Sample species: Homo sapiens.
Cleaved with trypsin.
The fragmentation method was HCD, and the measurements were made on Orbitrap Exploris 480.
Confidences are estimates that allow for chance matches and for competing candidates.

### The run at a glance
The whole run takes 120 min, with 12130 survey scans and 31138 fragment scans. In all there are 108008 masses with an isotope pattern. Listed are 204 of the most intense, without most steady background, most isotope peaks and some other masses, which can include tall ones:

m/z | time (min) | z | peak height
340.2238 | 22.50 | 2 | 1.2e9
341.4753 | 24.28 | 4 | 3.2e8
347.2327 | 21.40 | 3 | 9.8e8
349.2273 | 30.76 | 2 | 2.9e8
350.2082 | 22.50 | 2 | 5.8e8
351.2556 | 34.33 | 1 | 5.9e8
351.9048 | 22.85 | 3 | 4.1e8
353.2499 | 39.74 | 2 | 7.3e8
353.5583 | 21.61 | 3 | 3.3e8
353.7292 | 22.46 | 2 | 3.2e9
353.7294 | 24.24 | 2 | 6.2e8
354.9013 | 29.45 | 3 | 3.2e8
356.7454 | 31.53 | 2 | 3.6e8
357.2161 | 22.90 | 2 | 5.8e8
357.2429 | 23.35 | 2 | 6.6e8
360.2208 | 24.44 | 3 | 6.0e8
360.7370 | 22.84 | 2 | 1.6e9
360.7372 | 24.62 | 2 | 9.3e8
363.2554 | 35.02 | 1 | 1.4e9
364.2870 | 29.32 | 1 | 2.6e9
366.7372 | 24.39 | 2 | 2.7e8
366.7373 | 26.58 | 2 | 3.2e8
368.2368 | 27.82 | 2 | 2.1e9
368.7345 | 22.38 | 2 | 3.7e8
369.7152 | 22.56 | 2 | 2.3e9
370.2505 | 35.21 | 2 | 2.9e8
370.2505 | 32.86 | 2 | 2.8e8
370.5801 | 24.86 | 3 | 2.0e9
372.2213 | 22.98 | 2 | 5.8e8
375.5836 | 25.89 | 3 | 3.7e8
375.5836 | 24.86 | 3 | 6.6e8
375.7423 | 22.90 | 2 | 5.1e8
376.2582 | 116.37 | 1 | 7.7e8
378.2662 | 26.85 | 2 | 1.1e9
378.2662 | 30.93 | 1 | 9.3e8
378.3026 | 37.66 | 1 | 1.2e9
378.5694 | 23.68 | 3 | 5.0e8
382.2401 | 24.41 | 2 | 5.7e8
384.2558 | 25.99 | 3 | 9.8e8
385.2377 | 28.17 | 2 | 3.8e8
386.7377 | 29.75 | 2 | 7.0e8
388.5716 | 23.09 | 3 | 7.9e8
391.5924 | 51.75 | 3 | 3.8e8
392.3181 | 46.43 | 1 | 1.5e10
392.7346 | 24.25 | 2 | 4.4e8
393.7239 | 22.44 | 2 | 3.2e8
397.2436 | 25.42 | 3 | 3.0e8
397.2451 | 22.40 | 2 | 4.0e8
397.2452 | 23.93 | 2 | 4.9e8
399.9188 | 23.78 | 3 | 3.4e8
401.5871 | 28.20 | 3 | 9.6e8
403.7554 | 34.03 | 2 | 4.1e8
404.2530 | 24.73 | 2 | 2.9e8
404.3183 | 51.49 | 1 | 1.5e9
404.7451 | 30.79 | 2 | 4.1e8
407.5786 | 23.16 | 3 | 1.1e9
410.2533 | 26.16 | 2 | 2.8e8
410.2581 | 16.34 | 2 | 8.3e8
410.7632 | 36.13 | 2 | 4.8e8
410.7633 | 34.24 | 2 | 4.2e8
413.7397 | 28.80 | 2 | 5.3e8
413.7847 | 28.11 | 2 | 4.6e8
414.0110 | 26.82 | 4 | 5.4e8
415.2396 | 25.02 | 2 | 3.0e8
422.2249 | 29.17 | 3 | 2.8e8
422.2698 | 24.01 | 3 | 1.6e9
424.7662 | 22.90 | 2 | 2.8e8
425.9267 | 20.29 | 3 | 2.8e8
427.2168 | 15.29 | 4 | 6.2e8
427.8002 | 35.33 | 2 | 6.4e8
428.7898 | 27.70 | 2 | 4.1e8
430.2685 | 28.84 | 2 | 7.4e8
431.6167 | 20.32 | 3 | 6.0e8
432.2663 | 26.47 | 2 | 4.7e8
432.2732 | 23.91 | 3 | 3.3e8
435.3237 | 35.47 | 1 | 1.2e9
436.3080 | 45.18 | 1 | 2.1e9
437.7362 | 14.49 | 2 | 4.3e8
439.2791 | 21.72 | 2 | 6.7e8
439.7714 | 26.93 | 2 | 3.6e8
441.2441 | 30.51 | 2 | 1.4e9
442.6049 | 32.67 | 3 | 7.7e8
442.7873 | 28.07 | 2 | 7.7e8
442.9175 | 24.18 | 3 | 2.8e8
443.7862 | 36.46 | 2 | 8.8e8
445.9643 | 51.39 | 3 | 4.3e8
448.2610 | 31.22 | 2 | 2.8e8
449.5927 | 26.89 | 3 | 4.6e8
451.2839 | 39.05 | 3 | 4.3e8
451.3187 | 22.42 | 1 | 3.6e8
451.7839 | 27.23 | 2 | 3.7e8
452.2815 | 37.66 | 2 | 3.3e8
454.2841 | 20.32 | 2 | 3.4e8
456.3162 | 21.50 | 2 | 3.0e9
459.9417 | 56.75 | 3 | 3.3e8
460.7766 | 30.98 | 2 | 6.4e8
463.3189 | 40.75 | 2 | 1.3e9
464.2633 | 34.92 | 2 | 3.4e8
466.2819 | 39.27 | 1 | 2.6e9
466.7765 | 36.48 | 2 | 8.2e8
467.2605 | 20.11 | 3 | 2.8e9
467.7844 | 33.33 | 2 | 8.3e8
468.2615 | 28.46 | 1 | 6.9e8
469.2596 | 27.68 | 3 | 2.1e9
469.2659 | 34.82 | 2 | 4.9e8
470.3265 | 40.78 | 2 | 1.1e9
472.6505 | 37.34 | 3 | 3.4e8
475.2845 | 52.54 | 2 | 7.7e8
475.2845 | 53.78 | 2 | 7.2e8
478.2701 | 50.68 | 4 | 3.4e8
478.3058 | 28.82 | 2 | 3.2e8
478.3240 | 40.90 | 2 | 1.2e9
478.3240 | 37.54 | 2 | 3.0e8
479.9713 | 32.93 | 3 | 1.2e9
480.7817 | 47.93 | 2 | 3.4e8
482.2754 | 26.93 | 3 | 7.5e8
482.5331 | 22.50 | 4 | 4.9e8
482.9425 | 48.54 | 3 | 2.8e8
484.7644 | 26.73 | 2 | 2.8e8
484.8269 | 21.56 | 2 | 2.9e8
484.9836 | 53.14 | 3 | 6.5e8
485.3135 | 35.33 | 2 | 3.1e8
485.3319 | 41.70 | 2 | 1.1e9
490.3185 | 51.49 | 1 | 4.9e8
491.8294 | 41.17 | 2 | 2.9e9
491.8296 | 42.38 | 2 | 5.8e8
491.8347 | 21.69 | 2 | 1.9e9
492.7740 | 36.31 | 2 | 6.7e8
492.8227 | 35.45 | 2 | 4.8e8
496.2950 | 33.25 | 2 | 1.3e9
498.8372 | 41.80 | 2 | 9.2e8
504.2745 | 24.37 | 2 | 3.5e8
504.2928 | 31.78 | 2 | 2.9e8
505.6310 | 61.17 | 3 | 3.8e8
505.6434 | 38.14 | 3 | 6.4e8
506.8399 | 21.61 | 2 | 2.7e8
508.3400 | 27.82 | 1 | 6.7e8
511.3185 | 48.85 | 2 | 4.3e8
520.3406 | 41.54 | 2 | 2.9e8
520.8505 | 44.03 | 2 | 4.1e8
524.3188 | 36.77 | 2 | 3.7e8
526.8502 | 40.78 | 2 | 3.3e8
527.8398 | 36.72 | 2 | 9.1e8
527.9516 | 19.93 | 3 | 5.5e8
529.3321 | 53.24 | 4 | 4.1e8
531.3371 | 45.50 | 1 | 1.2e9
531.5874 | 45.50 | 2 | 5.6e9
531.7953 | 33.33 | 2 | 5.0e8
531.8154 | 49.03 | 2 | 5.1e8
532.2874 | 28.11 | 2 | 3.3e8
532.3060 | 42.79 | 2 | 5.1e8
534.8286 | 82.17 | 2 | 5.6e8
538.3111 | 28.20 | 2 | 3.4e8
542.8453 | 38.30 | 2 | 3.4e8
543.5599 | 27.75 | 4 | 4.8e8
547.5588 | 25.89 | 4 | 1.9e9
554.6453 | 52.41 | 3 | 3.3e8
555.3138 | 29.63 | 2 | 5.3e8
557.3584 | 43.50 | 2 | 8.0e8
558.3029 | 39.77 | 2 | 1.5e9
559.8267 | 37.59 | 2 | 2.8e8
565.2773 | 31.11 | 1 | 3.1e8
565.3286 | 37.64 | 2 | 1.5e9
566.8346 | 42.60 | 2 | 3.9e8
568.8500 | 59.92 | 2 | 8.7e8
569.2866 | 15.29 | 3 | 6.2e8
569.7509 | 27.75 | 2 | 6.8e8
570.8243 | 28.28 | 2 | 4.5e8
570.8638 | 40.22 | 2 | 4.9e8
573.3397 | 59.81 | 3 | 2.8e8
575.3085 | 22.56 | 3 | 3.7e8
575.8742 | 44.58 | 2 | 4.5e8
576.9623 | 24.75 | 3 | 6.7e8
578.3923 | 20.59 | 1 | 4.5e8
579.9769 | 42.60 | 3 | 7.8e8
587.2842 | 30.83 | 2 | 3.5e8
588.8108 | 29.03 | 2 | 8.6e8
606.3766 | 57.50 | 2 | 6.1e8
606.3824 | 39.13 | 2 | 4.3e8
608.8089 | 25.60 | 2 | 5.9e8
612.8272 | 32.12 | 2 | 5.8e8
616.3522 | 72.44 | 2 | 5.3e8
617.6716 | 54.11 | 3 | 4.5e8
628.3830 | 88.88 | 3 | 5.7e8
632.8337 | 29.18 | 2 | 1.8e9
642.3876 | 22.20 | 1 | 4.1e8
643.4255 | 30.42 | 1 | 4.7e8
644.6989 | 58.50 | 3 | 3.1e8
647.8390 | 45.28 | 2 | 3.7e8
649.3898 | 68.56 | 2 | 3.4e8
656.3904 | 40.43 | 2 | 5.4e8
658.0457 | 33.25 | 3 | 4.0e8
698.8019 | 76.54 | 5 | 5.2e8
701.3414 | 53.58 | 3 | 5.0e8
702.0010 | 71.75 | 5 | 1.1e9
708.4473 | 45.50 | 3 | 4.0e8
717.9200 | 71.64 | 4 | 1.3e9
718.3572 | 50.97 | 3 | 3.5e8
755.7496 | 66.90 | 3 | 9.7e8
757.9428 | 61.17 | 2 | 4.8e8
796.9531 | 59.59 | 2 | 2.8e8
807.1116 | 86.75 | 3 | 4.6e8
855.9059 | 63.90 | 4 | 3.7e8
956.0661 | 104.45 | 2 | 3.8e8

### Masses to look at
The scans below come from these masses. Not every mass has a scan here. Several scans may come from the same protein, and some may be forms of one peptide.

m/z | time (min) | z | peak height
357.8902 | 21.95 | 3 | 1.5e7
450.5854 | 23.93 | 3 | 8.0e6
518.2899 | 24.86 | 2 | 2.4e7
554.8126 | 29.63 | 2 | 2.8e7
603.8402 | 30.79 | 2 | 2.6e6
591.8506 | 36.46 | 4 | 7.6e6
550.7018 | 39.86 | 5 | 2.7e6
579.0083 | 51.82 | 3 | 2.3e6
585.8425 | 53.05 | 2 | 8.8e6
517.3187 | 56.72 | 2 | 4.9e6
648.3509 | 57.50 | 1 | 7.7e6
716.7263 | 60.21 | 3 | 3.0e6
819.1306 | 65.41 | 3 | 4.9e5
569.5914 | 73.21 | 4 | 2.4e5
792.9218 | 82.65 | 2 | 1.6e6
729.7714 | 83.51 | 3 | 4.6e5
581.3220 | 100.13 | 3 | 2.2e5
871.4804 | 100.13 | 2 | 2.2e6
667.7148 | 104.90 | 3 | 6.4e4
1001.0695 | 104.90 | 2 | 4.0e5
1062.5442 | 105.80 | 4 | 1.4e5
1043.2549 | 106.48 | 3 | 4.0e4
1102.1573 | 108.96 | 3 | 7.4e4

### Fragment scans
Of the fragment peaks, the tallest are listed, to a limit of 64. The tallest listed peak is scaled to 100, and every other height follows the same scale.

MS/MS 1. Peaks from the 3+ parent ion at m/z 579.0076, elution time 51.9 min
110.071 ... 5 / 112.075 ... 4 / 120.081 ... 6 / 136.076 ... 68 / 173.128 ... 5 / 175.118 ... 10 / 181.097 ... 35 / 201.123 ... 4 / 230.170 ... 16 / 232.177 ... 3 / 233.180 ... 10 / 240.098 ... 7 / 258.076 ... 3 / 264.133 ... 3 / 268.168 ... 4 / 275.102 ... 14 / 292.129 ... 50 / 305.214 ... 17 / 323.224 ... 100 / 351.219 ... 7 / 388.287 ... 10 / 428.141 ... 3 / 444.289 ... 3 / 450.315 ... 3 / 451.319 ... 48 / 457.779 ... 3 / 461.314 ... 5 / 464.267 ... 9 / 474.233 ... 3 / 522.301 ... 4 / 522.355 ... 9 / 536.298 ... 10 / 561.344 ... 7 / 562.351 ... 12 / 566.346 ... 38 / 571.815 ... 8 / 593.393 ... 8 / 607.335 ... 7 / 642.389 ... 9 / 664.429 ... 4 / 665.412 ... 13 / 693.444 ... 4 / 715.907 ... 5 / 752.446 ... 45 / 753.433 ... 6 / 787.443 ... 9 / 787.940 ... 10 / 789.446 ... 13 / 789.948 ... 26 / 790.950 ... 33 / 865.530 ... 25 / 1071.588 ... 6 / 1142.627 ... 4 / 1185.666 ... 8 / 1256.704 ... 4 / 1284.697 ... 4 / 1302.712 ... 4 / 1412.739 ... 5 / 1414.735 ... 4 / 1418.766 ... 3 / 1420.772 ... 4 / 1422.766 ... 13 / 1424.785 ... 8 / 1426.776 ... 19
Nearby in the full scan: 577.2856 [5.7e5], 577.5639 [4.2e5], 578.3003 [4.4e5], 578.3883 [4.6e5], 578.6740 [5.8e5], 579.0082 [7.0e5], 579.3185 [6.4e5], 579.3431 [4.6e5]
Top hit: (+304.21)-RPTPWEAAAK(+304.21)
Reliability: fairly high, 90%
Runners-up: none
Fragment annotation: 451.319 [y1], 305.214 [intact tag], 536.298 [b6^2], 642.389 [b3-NH3], 522.355 [y2], 571.815 [b7^2], 593.393 [y3], 607.335 [b8^2], 1071.588 [b6], 461.314 [b1], 1256.704 [y9-H2O], 664.429 [y4], 1142.627 [b7], 1284.697 [b9]

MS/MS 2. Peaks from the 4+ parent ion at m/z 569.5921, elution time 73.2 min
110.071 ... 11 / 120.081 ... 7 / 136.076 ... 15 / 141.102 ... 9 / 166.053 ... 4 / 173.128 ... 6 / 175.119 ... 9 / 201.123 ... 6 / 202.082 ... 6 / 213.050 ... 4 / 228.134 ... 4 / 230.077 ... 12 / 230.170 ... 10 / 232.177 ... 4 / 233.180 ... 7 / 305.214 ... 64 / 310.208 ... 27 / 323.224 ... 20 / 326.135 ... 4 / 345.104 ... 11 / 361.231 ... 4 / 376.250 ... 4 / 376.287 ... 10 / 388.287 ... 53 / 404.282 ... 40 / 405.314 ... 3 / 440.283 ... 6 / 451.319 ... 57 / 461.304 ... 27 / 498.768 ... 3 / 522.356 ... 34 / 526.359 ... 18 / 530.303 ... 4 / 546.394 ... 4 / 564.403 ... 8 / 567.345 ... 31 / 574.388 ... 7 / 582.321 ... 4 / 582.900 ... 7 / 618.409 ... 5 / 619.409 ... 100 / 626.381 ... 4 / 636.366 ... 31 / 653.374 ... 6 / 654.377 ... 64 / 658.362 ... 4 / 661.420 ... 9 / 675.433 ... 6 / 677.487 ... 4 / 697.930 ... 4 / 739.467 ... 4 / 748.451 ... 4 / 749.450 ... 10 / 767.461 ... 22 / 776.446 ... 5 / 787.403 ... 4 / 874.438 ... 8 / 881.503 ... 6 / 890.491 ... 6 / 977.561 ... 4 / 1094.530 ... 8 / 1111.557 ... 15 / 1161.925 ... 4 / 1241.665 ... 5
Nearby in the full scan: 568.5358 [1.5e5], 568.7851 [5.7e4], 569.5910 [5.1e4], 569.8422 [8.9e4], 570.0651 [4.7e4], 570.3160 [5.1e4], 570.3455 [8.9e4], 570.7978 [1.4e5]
Top hit: (+304.21)-VYSLNDDLK(+304.21)PAK(+304.21)
Reliability: high, 99%
Runners-up: none
Fragment annotation: 619.409 [y3], 305.214 [intact tag], 654.377 [b3], 451.319 [y1], 404.282 [b1], 522.356 [y2], 636.366 [b3-H2O], 567.345 [b2], 310.208 [y3^2], 767.461 [b4], 526.359 [y4^2], 136.076 [Imm-Y], 1111.557 [b7], 230.077 [int(ND)], 345.104 [int(NDD)], 749.450 [b4-H2O], 376.287 [a1], 661.420 [int(DLK(+304.21))], 1094.530 [b7-NH3], 574.388 [y5-NH3^2], 582.900 [y5^2], 201.123 [int(SL)], 202.082 [int(ND-CO)], 881.503 [b5], 173.128 [int(SL-CO)], 776.446 [int(DDLK(+304.21))], 739.467 [a4], 546.394 [int(LK(+304.21))], 228.134 [int(LN)], 697.930 [y7^2], 626.381 [a3]

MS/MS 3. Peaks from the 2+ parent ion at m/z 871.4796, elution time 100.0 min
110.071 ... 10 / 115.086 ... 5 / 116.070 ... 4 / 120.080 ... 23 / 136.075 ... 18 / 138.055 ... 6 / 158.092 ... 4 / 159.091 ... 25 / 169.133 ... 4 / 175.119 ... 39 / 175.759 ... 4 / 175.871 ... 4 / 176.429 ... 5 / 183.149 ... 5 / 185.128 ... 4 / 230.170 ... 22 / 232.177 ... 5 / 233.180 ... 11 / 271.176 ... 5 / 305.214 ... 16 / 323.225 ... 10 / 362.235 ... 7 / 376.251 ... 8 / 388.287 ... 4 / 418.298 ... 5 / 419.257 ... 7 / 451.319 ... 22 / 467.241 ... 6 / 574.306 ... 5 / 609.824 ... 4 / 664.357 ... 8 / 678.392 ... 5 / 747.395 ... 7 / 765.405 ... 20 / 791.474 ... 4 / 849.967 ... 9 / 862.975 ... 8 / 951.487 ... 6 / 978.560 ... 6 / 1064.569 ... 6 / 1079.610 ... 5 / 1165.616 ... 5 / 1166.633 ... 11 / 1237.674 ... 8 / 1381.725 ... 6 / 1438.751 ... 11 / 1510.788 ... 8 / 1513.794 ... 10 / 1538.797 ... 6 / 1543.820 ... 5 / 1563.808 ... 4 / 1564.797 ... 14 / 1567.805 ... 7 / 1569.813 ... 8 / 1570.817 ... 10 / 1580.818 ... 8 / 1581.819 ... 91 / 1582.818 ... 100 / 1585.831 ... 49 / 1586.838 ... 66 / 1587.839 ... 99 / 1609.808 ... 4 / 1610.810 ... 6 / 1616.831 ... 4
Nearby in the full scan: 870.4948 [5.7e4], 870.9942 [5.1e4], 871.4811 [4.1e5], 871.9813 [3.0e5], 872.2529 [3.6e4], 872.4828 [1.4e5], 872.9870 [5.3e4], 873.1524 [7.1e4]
Top hit: (+304.21)-GGSASTWLTAFALR
Reliability: high, 99%
Runners-up: none
Fragment annotation: 175.119 [y1], 159.091 [Imm-W], 120.080 [Imm-F], 765.405 [b6], 305.214 [intact tag], 664.357 [b5], 862.975 [precursor-NH3^2], 362.235 [b1], 419.257 [b2], 747.395 [b6-H2O], 1064.569 [b8], 951.487 [b7], 678.392 [y6], 1165.616 [b9], 271.176 [y2-NH3], 791.474 [y7], 158.092 [y1-NH3]

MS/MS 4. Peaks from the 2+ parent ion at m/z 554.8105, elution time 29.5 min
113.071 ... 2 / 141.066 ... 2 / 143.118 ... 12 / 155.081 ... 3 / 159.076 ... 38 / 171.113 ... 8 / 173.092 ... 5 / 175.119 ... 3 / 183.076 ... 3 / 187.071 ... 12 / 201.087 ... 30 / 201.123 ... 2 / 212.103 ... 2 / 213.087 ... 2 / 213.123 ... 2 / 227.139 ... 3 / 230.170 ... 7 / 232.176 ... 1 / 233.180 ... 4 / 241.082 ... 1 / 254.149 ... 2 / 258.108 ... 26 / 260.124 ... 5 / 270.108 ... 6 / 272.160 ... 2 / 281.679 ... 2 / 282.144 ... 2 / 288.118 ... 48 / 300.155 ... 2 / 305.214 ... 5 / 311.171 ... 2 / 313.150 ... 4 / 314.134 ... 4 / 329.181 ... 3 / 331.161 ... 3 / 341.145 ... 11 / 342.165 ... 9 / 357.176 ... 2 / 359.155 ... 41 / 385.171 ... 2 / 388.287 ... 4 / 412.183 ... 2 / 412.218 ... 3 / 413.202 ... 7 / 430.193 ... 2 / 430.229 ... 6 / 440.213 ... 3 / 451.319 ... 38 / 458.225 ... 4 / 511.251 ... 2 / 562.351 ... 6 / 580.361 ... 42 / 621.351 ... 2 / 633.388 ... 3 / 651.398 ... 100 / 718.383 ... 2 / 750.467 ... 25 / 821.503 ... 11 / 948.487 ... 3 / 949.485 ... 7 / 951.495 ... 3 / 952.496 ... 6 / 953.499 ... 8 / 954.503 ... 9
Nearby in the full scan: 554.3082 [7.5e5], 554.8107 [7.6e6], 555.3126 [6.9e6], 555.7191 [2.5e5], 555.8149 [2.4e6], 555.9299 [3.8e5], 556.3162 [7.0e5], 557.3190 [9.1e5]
Top hit: TGEAVAEK(+304.21)
Reliability: high, 99%
Runners-up: none
Fragment annotation: 651.398 [y3], 288.118 [b3], 580.361 [y2], 359.155 [b4], 451.319 [y1], 159.076 [b2], 201.087 [int(EA)], 258.108 [int(GEA)], 750.467 [y4], 143.118 [int(AV-CO)], 187.071 [int(GE)], 341.145 [b4-H2O], 821.503 [y5], 171.113 [int(AV)], 270.108 [b3-H2O], 562.351 [y2-H2O], 430.229 [a5], 305.214 [intact tag], 173.092 [int(EA-CO)], 260.124 [a3], 458.225 [b5], 331.161 [a4], 440.213 [b5-H2O], 183.076 [int(EA-H2O)], 633.388 [y3-H2O], 141.066 [b2-H2O], 357.176 [int(GEAV)], 511.251 [b6-H2O], 282.144 [int(EAV-H2O)], 300.155 [int(EAV)]

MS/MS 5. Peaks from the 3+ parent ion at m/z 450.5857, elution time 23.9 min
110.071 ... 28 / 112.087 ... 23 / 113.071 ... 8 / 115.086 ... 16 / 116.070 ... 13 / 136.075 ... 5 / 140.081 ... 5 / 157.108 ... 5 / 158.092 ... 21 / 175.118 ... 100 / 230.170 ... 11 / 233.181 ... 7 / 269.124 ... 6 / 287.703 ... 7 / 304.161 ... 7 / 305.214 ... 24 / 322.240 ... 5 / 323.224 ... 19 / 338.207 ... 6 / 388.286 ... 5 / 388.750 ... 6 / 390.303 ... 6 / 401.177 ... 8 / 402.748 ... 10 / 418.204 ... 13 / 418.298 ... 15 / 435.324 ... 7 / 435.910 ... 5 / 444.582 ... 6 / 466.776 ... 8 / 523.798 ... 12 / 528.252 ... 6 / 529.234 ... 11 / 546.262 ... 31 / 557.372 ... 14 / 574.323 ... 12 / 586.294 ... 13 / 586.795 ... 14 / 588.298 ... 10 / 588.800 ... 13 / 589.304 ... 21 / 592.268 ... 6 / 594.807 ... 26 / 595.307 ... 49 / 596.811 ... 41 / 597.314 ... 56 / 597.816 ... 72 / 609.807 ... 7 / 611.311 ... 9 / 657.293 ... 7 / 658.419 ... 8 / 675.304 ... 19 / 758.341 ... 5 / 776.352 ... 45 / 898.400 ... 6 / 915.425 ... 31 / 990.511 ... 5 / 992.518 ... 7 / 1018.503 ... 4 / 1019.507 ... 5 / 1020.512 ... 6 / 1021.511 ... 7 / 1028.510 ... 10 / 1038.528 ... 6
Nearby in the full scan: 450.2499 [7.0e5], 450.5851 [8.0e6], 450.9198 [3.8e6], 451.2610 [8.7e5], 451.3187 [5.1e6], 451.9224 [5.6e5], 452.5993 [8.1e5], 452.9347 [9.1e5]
Top hit: (+304.21)-LRTEQNER
Reliability: high, 99%
Runners-up: none
Fragment annotation: 175.118 [y1], 776.352 [y6], 915.425 [y7-NH3], 546.262 [y4], 305.214 [intact tag], 112.087 [Imm-R-NH3], 158.092 [y1-NH3], 675.304 [y5], 418.298 [b1], 557.372 [b2-NH3], 418.204 [y3], 523.798 [b6^2], 529.234 [y4-NH3], 402.748 [b4^2], 401.177 [y3-NH3], 658.419 [b3-NH3], 466.776 [b5^2], 304.161 [y2], 287.703 [b2^2], 657.293 [y5-H2O], 390.303 [a1], 528.252 [y4-H2O], 444.582 [precursor-H2O^3], 758.341 [y6-H2O], 157.108 [y1-H2O]

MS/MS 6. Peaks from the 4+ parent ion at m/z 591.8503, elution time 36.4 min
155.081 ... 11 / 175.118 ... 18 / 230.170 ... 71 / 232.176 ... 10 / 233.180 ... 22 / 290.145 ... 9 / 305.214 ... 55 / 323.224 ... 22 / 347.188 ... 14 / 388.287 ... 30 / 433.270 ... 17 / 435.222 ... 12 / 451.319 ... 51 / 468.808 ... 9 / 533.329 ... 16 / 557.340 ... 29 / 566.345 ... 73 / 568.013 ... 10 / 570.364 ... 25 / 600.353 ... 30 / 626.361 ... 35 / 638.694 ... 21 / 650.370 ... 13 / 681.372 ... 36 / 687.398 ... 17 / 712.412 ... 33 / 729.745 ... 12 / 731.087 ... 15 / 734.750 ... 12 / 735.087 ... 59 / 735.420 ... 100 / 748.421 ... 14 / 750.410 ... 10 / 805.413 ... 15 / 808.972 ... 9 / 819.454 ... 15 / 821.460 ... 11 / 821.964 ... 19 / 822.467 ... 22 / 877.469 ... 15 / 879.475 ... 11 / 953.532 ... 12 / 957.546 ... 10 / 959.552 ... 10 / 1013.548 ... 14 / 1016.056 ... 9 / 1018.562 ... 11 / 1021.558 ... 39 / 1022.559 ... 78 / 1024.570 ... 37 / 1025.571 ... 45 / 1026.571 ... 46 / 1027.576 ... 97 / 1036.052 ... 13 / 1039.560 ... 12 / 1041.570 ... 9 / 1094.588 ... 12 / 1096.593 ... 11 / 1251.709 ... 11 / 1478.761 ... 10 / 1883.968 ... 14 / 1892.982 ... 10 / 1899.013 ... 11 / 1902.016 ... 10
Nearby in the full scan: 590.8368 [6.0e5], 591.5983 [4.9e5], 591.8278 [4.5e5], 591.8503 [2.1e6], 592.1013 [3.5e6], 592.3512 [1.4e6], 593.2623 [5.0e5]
Top hit: (+304.21)-QK(+304.21)AEADK(+304.21)N(+0.98)DK(+304.21)
Reliability: high, 99%
Runners-up: none
Fragment annotation: 566.345 [y2], 305.214 [intact tag], 451.319 [y1], 681.372 [y3], 626.361 [b6^2], 600.353 [b8^3], 557.340 [y4^2], 638.694 [b9^3], 433.270 [b1], 533.329 [b4^2], 650.370 [y6^2], 1251.709 [b6], 957.546 [b9^2], 750.410 [y8^2], 468.808 [b3^2]

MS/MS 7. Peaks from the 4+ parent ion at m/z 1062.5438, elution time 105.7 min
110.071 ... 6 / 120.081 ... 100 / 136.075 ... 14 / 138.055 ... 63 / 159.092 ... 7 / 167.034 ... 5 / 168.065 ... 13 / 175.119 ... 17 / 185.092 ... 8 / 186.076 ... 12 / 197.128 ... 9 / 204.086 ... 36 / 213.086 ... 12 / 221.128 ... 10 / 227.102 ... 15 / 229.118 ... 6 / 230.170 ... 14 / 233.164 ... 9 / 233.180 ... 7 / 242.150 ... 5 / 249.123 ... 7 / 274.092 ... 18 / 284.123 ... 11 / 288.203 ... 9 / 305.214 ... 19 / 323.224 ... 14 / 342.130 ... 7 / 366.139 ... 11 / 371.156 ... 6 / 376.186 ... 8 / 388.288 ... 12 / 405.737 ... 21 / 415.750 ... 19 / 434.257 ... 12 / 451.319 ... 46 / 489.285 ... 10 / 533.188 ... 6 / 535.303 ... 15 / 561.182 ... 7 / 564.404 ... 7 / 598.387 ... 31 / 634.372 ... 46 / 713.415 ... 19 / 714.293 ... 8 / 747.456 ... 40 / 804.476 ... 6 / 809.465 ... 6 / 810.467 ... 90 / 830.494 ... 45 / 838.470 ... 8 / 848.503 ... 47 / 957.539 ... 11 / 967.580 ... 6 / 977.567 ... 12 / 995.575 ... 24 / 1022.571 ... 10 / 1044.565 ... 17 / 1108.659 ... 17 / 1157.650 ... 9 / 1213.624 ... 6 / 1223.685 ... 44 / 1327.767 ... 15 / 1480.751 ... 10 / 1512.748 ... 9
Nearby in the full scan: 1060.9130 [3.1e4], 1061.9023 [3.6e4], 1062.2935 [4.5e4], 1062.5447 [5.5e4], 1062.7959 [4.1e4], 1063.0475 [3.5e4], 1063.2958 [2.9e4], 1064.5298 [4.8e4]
Top hit: (+304.21)-ETVLTFIDPEGSEVDM(+15.99)VEEIDHIGIISFPDFK(+304.21) with an M+1 precursor
Reliability: medium, 70%
Runners-up: (+304.21)-ETVLTFIDP(+15.99)EGSEVDMVEEIDHIGIISFPDFK(+304.21) with an M+1 precursor [very low, 25%]
The site of the modification is ambiguous.
Fragment annotation, taking the likeliest candidate: 120.081 [Imm-F], 810.467 [y4], 848.503 [b5], 634.372 [b3], 451.319 [y1], 830.494 [b5-H2O], 1223.685 [b8], 747.456 [b4], 598.387 [y2], 995.575 [b6], 405.737 [y4^2], 713.415 [y3], 305.214 [intact tag], 1044.565 [y6], 1108.659 [b7], 227.102 [int(PE)], 535.303 [b2], 1327.767 [y9], 213.086 [int(DP)], 977.567 [b6-H2O], 434.257 [b1], 284.123 [int(PEG)], 957.539 [y5], 221.128 [int(TF-CO)], 1157.650 [y7], 376.186 [int(FID)], 185.092 [int(DP-CO)], 342.130 [int(DPE)], 249.123 [int(TF)], 229.118 [int(ID)], 967.580 [a6], 371.156 [int(PEGS)], 110.071 [Imm-H]

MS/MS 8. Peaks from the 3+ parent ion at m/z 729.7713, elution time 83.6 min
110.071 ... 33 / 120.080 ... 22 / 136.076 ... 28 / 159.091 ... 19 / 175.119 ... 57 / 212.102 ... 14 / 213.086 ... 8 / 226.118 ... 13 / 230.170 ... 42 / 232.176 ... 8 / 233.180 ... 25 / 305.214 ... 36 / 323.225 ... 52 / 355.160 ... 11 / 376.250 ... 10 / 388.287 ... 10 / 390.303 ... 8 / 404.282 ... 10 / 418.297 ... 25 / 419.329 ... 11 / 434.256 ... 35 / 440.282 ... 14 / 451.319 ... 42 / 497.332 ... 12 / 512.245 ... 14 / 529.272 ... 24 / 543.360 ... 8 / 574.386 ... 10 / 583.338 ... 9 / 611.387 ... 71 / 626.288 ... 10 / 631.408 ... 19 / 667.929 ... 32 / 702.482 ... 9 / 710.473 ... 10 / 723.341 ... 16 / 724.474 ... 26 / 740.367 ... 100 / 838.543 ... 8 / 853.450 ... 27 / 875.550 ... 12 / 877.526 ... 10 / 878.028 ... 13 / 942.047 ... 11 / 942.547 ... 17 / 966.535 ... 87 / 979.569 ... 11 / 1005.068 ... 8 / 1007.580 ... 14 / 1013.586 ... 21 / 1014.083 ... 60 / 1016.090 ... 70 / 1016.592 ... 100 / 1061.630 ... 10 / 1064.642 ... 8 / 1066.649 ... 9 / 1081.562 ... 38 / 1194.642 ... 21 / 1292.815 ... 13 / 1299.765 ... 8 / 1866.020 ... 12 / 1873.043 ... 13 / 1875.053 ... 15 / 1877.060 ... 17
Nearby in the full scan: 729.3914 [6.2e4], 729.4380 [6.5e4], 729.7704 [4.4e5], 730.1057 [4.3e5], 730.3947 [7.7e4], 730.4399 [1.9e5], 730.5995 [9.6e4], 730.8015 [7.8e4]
Top hit: not identified

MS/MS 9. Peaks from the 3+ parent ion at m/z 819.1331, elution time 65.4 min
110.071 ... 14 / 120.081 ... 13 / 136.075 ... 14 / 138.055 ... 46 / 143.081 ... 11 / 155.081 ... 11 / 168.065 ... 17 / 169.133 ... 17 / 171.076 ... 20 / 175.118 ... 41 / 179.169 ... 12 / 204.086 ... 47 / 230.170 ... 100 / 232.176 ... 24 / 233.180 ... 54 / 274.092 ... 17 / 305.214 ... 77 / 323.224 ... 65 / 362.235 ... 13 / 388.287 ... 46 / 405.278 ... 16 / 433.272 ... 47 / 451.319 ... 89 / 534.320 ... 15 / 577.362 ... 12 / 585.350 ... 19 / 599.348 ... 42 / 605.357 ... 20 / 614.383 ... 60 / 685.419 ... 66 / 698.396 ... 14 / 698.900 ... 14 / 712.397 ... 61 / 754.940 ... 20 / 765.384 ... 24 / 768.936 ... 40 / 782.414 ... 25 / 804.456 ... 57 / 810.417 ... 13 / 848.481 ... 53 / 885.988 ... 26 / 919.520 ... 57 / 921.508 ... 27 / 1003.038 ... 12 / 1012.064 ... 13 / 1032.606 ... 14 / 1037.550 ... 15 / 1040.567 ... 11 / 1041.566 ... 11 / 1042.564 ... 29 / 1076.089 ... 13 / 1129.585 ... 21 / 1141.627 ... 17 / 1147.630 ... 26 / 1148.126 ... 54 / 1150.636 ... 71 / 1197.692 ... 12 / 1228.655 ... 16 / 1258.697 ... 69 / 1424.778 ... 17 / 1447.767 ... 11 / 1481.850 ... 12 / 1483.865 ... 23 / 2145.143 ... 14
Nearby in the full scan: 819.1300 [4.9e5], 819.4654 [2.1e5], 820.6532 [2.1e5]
Top hit: (+304.21)-QTAC(+57.02)K(+304.21)PEIAYAYK(+304.21)
Reliability: high, 99%
Runners-up: none
Fragment annotation: 451.319 [y1], 305.214 [intact tag], 1258.697 [y8], 685.419 [y3], 712.397 [b7^2], 614.383 [y2], 919.520 [y5], 804.456 [b9^2], 848.481 [y4], 433.272 [b1], 599.348 [b5^2], 768.936 [b8^2], 921.508 [b11^2], 885.988 [b10^2], 765.384 [b4], 605.357 [b3], 405.278 [a1], 534.320 [b2], 1032.606 [y6], 136.075 [Imm-Y], 1012.064 [y12^2], 1197.692 [b5], 1003.038 [b12^2], 577.362 [a3]

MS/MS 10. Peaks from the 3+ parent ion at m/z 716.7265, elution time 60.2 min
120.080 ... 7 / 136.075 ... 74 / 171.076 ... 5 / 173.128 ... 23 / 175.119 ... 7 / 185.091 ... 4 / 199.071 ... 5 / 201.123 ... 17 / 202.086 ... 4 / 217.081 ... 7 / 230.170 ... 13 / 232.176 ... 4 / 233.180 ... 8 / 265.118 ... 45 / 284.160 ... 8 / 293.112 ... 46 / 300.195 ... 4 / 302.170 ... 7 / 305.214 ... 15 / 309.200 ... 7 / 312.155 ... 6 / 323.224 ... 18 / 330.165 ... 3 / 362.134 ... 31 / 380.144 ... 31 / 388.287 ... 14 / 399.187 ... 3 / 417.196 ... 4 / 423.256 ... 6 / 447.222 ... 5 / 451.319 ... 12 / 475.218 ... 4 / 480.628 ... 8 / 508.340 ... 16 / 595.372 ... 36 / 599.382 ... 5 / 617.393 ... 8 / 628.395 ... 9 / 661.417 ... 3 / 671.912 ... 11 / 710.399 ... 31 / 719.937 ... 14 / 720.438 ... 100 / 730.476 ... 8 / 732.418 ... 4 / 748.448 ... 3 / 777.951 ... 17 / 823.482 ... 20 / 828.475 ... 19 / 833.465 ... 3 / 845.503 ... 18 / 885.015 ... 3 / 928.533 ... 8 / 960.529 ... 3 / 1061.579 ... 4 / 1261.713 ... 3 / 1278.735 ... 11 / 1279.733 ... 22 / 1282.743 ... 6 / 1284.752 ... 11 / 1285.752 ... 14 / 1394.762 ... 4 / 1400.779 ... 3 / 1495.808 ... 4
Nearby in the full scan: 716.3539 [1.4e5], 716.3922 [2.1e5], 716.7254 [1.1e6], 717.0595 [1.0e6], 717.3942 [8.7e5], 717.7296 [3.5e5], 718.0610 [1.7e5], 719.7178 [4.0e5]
Top hit: YESLTDPSK(+304.21)LDSGK(+304.21)
Reliability: high, 99%
Runners-up: none
Fragment annotation: 720.438 [y8^2], 136.075 [Imm-Y], 293.112 [b2], 265.118 [a2], 595.372 [y3], 710.399 [y4], 362.134 [b3-H2O], 380.144 [b3], 173.128 [int(SL-CO)], 823.482 [y5], 828.475 [y10^2], 845.503 [int(PSK(+304.21)LD)], 777.951 [y9^2], 201.123 [int(SL)], 508.340 [y2], 305.214 [intact tag], 451.319 [y1], 671.912 [y7^2], 628.395 [y6^2], 928.533 [y12^2], 617.393 [int(PSK(+304.21))], 730.476 [int(PSK(+304.21)L)], 284.160 [int(SLT-H2O)], 217.081 [int(ES)], 302.170 [int(SLT)], 312.155 [int(ESL-H2O)], 599.382 [int(PSK(+304.21)-H2O)], 199.071 [int(ES-H2O)], 417.196 [int(SLTD)], 185.091 [int(PS)], 475.218 [b4-H2O], 732.418 [int(DPSK(+304.21))], 661.417 [int(K(+304.21)LD)], 885.015 [y11^2], 748.448 [int(SK(+304.21)LD)], 330.165 [int(ESL)]

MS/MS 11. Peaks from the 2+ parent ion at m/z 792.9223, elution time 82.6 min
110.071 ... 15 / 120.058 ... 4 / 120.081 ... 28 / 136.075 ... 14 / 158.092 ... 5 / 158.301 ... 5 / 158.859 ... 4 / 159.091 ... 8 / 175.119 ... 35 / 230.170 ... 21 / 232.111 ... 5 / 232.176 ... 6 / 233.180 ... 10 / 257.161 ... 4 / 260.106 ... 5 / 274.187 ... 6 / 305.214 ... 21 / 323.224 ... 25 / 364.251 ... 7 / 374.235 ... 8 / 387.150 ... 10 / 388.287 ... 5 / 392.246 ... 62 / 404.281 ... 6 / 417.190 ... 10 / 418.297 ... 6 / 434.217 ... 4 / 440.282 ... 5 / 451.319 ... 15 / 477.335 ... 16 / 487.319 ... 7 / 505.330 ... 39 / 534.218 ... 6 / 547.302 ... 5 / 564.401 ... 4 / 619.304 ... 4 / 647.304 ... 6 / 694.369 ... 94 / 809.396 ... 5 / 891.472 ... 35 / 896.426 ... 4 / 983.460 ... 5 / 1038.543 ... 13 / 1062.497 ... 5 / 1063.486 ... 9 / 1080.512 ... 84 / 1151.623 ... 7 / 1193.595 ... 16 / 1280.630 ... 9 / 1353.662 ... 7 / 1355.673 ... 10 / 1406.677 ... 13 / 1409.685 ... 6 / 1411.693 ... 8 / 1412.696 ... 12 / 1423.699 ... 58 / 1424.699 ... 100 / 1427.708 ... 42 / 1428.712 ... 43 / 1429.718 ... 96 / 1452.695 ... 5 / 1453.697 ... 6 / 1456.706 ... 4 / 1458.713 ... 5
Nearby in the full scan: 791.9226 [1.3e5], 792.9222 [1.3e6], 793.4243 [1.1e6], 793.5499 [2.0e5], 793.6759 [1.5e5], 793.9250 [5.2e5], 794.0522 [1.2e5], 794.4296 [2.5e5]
Top hit: (+304.21)-SIPSSDFLC(+57.02)VR
Reliability: high, 99%
Runners-up: none
Fragment annotation: 694.369 [y5], 1080.512 [y9], 392.246 [b1], 505.330 [b2], 891.472 [b6], 175.119 [y1], 120.081 [Imm-F], 305.214 [intact tag], 477.335 [a2], 1193.595 [y10], 1038.543 [b7], 417.190 [y3-NH3], 387.150 [int(PSSD)], 1063.486 [y9-NH3], 487.319 [b2-H2O], 1151.623 [b8], 364.251 [a1], 274.187 [y2], 647.304 [int(PSSDFL)], 534.218 [int(PSSDF)], 547.302 [y4], 158.092 [y1-NH3], 232.111 [int(C(+57.02)V-CO)], 809.396 [y6], 983.460 [y8], 1062.497 [y9-H2O], 260.106 [int(C(+57.02)V)], 434.217 [y3], 257.161 [y2-NH3], 896.426 [y7]

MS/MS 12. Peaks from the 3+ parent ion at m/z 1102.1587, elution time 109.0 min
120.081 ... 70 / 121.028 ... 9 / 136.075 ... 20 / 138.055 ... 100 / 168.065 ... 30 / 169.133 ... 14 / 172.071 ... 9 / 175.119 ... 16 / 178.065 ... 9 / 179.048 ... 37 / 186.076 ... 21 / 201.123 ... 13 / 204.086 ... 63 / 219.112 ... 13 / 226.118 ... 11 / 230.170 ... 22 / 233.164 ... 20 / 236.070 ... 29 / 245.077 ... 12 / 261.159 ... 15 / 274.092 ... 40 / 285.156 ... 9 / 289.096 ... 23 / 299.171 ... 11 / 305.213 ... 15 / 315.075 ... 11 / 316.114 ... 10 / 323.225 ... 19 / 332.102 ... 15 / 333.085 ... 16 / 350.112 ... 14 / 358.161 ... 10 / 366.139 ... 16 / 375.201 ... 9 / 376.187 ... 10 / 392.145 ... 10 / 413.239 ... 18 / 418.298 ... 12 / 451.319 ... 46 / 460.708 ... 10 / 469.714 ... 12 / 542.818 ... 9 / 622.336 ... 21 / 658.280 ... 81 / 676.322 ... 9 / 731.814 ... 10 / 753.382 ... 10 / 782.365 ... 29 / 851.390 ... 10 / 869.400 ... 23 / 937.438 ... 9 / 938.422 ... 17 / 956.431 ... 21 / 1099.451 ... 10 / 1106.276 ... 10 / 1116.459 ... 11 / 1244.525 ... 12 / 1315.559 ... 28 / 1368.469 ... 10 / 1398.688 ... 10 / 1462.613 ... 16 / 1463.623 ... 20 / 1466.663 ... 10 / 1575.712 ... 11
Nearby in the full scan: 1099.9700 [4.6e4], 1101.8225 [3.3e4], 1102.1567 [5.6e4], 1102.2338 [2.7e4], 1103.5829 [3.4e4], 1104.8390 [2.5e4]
Top hit: (+304.21)-DTTC(+57.02)SSC(+57.02)QAFLANLDEFAEDIFLNGC(+57.02) with an M+2 precursor
Reliability: fairly high, 90%
Runners-up: none
Fragment annotation: 120.081 [Imm-F], 179.048 [y1], 236.070 [y2], 782.365 [b4], 1315.559 [b9], 869.400 [b5], 622.336 [b3], 956.431 [b6], 1463.623 [b10+i], 938.422 [b6-H2O], 1462.613 [b10], 333.085 [y3-NH3], 332.102 [y3-H2O], 305.213 [intact tag], 350.112 [y3], 1244.525 [b8], 1575.712 [b11], 299.171 [int(LAN)], 1116.459 [b7], 358.161 [int(LDE)], 316.114 [int(AED)], 851.390 [b5-H2O], 376.187 [int(DIF)], 392.145 [int(DEF)], 285.156 [int(LNG)], 375.201 [int(FLN)]

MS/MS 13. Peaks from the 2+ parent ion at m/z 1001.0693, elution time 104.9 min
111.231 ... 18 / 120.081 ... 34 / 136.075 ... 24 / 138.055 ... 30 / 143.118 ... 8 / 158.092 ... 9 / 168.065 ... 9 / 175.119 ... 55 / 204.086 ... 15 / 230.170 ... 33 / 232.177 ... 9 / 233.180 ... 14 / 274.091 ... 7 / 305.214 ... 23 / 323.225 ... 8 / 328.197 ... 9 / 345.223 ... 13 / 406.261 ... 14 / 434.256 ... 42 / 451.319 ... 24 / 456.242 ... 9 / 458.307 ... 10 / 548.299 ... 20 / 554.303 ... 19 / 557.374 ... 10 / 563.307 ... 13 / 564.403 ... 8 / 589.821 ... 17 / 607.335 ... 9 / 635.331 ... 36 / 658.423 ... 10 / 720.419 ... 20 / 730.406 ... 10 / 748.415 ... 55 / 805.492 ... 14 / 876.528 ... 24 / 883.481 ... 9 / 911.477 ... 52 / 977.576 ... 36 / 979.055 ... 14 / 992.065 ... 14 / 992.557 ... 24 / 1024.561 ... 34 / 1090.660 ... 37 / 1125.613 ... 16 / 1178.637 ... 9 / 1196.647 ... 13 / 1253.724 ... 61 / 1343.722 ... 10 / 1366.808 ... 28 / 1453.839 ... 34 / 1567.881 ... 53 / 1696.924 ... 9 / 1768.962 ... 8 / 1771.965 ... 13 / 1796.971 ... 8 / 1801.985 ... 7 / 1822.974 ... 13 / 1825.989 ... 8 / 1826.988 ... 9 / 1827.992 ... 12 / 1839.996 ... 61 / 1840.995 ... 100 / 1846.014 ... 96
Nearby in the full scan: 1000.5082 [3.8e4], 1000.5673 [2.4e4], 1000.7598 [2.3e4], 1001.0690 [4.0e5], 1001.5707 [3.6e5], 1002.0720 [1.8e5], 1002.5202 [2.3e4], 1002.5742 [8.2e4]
Top hit: (+304.21)-ENSLYLTAFTVIGIR
Reliability: high, 99%
Runners-up: none
Fragment annotation: 1253.724 [y11], 748.415 [b4], 175.119 [y1], 1567.881 [y14], 911.477 [b5], 434.256 [b1], 1090.660 [y10], 977.576 [y9], 635.331 [b3], 1024.561 [b6], 1453.839 [y13], 120.081 [Imm-F], 1366.808 [y12], 992.557 [precursor-NH3^2], 876.528 [y8], 136.075 [Imm-Y], 305.214 [intact tag], 720.419 [a4], 548.299 [b2], 1125.613 [b7], 406.261 [a1], 805.492 [y7], 992.065 [precursor-H2O^2], 345.223 [y3], 1196.647 [b8], 458.307 [y4], 1343.722 [b9], 730.406 [b4-H2O], 658.423 [y6], 557.374 [y5], 158.092 [y1-NH3], 607.335 [a3], 328.197 [y3-NH3], 1178.637 [b8-H2O], 883.481 [a5]

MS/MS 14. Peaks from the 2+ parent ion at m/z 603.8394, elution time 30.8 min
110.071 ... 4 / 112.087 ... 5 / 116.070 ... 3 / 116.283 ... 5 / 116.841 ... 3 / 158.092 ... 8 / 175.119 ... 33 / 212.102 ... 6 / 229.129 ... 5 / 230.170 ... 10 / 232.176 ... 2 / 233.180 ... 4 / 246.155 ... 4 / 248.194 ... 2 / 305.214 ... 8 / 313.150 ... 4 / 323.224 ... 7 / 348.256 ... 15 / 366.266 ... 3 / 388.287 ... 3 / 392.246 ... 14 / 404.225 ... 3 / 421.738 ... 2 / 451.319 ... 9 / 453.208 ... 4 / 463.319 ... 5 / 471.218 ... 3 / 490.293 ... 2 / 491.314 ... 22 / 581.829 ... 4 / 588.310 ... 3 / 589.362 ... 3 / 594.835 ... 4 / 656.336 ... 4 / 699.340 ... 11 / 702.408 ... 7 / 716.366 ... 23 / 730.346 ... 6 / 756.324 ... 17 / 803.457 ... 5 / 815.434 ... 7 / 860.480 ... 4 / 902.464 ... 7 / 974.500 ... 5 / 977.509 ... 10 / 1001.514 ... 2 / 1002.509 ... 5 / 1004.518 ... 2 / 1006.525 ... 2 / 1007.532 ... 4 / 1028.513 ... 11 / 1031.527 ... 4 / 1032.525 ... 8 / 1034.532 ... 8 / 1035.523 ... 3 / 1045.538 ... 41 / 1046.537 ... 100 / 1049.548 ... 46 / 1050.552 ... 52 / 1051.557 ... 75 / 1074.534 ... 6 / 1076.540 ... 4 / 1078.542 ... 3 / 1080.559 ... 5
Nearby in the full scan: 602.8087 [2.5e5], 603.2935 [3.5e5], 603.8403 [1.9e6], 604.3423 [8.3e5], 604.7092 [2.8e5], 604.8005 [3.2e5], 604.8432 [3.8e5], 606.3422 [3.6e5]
Top hit: (+304.21)-SVPNTGTAR
Reliability: high, 99%
Runners-up: none
Fragment annotation: 175.119 [y1], 716.366 [y7], 491.314 [b2], 392.246 [b1], 699.340 [y7-NH3], 305.214 [intact tag], 158.092 [y1-NH3], 702.408 [b4], 815.434 [y8], 803.457 [b5], 112.087 [Imm-R-NH3], 229.129 [y2-NH3], 463.319 [a2], 313.150 [int(PNT)], 594.835 [precursor-H2O^2], 246.155 [y2], 860.480 [b6], 404.225 [y4], 471.218 [int(PNTGT)]

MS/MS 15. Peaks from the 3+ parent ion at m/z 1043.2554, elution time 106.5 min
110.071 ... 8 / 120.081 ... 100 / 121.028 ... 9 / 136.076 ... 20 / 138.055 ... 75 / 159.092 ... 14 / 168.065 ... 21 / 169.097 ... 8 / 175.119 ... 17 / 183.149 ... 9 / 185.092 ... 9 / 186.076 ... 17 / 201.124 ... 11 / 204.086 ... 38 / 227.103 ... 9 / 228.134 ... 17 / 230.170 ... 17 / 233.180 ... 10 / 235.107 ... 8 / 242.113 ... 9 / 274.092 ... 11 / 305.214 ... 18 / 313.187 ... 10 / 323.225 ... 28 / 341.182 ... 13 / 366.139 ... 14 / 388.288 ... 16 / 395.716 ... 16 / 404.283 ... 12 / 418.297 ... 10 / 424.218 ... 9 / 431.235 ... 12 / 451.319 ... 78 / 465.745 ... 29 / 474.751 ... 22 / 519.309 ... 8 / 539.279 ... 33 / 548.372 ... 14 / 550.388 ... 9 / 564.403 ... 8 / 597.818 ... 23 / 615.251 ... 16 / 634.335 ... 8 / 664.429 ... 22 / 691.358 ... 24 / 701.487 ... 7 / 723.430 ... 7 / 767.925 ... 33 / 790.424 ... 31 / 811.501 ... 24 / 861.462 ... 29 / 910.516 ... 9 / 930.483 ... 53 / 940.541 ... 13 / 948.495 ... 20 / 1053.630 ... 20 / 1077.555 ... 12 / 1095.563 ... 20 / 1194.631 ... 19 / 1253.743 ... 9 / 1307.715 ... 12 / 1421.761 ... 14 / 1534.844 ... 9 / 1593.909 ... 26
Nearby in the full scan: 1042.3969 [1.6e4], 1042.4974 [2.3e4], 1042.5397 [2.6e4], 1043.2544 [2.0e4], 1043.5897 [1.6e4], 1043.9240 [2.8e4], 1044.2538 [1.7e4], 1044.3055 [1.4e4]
Top hit: (+304.21)-VDDGVASFVLNLPSGVTVLEFNVK(+304.21)
Reliability: high, 99%
Runners-up: none
Fragment annotation: 120.081 [Imm-F], 451.319 [y1], 930.483 [b7-H2O], 790.424 [b5], 861.462 [b6], 1593.909 [y12], 691.358 [b4], 811.501 [y4], 664.429 [y3], 948.495 [b7], 1095.563 [b8], 1053.630 [y6], 1194.631 [b9], 305.214 [intact tag], 228.134 [int(LN)], 1421.761 [b11], 341.182 [int(PSGV)], 940.541 [y5], 1077.555 [b8-H2O], 404.283 [b1], 1307.715 [b10], 201.124 [int(VT)], 1253.743 [y8], 1534.844 [b12], 242.113 [int(PSG)], 550.388 [y2], 185.092 [int(PS)], 634.335 [b3], 235.107 [int(SF)], 519.309 [b2]

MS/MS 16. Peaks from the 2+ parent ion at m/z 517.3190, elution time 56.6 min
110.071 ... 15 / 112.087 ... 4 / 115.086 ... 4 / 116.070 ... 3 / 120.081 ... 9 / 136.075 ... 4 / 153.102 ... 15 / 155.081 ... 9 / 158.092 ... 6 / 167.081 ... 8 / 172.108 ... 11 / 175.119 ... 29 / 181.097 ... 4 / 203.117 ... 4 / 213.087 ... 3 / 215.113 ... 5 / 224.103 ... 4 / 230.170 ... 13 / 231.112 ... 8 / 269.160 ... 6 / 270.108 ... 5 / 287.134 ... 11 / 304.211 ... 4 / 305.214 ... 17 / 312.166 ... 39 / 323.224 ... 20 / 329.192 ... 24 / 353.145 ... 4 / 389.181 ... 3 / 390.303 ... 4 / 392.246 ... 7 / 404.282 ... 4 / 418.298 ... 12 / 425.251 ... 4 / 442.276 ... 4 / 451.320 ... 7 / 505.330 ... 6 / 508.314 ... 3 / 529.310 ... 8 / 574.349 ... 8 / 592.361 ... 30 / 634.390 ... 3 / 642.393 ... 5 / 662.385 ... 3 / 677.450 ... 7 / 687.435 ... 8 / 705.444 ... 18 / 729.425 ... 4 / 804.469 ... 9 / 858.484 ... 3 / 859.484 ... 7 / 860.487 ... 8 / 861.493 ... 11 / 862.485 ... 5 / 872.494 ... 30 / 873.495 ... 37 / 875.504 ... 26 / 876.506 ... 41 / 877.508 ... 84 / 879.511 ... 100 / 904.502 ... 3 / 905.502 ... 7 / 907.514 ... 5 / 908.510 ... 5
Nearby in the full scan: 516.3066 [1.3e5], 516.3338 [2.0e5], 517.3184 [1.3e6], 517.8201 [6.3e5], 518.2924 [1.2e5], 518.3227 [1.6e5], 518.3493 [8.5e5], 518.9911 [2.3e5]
Top hit: (+304.21)-SLSLPGR
Reliability: fairly high, 95%
Runners-up: none
Fragment annotation: 312.166 [y3-NH3], 592.361 [b3], 175.119 [y1], 329.192 [y3], 705.444 [b4], 305.214 [intact tag], 529.310 [y5], 687.435 [b4-H2O], 574.349 [b3-H2O], 392.246 [b1], 677.450 [a4], 158.092 [y1-NH3], 505.330 [b2], 642.393 [y6], 215.113 [y2-NH3], 112.087 [Imm-R-NH3], 425.251 [y4-NH3], 442.276 [y4], 508.314 [precursor-H2O^2]

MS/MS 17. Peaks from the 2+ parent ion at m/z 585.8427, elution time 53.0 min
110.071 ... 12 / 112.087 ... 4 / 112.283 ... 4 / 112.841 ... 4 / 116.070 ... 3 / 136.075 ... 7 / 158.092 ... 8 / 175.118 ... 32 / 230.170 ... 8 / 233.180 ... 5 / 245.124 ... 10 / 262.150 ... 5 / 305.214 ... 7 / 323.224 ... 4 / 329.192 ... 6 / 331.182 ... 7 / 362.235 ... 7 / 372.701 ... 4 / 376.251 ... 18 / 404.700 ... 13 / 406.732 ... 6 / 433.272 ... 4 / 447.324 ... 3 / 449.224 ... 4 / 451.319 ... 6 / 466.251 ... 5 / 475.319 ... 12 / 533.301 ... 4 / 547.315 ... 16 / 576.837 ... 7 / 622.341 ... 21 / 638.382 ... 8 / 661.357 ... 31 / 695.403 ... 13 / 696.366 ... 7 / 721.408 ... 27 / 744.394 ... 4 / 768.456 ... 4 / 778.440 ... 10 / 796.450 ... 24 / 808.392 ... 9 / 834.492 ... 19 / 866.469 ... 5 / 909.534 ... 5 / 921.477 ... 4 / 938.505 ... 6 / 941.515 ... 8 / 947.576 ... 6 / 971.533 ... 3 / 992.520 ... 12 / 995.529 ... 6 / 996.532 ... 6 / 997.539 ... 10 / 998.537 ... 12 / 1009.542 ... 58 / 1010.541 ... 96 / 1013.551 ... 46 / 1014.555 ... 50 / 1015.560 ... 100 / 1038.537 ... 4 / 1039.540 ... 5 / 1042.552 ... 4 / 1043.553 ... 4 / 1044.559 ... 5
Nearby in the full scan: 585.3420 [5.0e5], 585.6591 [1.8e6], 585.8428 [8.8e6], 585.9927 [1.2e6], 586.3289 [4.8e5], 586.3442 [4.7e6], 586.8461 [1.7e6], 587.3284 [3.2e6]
Top hit: (+304.21)-GIYGTISR
Reliability: high, 99%
Runners-up: none
Fragment annotation: 175.118 [y1], 796.450 [b5], 695.403 [b4], 475.319 [b2], 245.124 [y2-NH3], 778.440 [b5-H2O], 158.092 [y1-NH3], 638.382 [b3], 136.075 [Imm-Y], 576.837 [precursor-H2O^2], 305.214 [intact tag], 696.366 [y6], 362.235 [b1], 262.150 [y2], 909.534 [b6], 768.456 [a5], 112.087 [Imm-R-NH3], 533.301 [y5], 447.324 [a2]
Likely also present: (+304.21)-AGNNM(+15.99)LLVGVHGPR/3 at m/z 585.66, with 329.192 [y3], 433.272 [b2], 466.251 [y4], 547.315 [b3], 622.341 [y6], 661.357 [b4], 721.408 [y7], 808.392 [b5], 834.492 [y8], 921.477 [b6], 947.576 [y9]

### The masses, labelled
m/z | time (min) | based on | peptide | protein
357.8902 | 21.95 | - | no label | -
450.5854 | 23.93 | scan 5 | (+304.21)-LRTEQNER | KTN1
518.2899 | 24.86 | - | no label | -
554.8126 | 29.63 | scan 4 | TGEAVAEK(+304.21) | C5
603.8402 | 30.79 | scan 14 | (+304.21)-SVPNTGTAR | C5
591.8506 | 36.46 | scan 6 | (+304.21)-QK(+304.21)AEADK(+304.21)N(+0.98)DK(+304.21) | HSP90AB1 (or a close relative)
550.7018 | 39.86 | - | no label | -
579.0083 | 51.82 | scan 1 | (+304.21)-RPTPWEAAAK(+304.21) | SYNPO2
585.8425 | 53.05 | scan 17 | (+304.21)-GIYGTISR | C5
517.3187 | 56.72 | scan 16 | (+304.21)-SLSLPGR | SYNPO2
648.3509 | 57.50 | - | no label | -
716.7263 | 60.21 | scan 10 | YESLTDPSK(+304.21)LDSGK(+304.21) | HSP90AB1 (or a close relative)
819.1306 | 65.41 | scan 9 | (+304.21)-QTAC(+57.02)K(+304.21)PEIAYAYK(+304.21) | C5
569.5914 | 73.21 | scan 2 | (+304.21)-VYSLNDDLK(+304.21)PAK(+304.21) | C5
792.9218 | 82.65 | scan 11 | (+304.21)-SIPSSDFLC(+57.02)VR | C5
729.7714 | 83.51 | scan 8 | no label | -
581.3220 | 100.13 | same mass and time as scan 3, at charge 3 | (+304.21)-GGSASTWLTAFALR | C5
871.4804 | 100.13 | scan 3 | (+304.21)-GGSASTWLTAFALR | C5
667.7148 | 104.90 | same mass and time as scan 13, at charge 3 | (+304.21)-ENSLYLTAFTVIGIR | C5
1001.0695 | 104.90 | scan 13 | (+304.21)-ENSLYLTAFTVIGIR | C5
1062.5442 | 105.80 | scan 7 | (+304.21)-ETVLTFIDPEGSEVDM(+15.99)VEEIDHIGIISFPDFK(+304.21) with an M+1 precursor (site uncertain) | C5
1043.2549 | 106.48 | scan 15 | (+304.21)-VDDGVASFVLNLPSGVTVLEFNVK(+304.21) | C5
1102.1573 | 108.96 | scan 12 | (+304.21)-DTTC(+57.02)SSC(+57.02)QAFLANLDEFAEDIFLNGC(+57.02) with an M+2 precursor | C5

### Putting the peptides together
- Scans 1 and 16: 2 peptides of Isoform 2 of Synaptopodin-2 (SYNPO2, Q9UMS6-2). These scans cover residues 1089-1095 and 1128-1137 of its 1261 residues.
- Scans 2, 3, 4, 7, 9, 11, 12, 13, 14, 15 and 17: 11 peptides of Complement C5 (C5, P01031). These scans cover residues 145-156, 158-189, 413-436, 948-955, 1071-1084, 1139-1153, 1238-1246, 1466-1476, 1550-1562, 1587-1594 and 1651-1676 of its 1676 residues.
- Scans 6 and 10: 2 peptides of Heat shock protein HSP 90-beta (HSP90AB1, P08238). These scans cover residues 56-69 and 640-649 of its 724 residues. Each could also come from a close relative.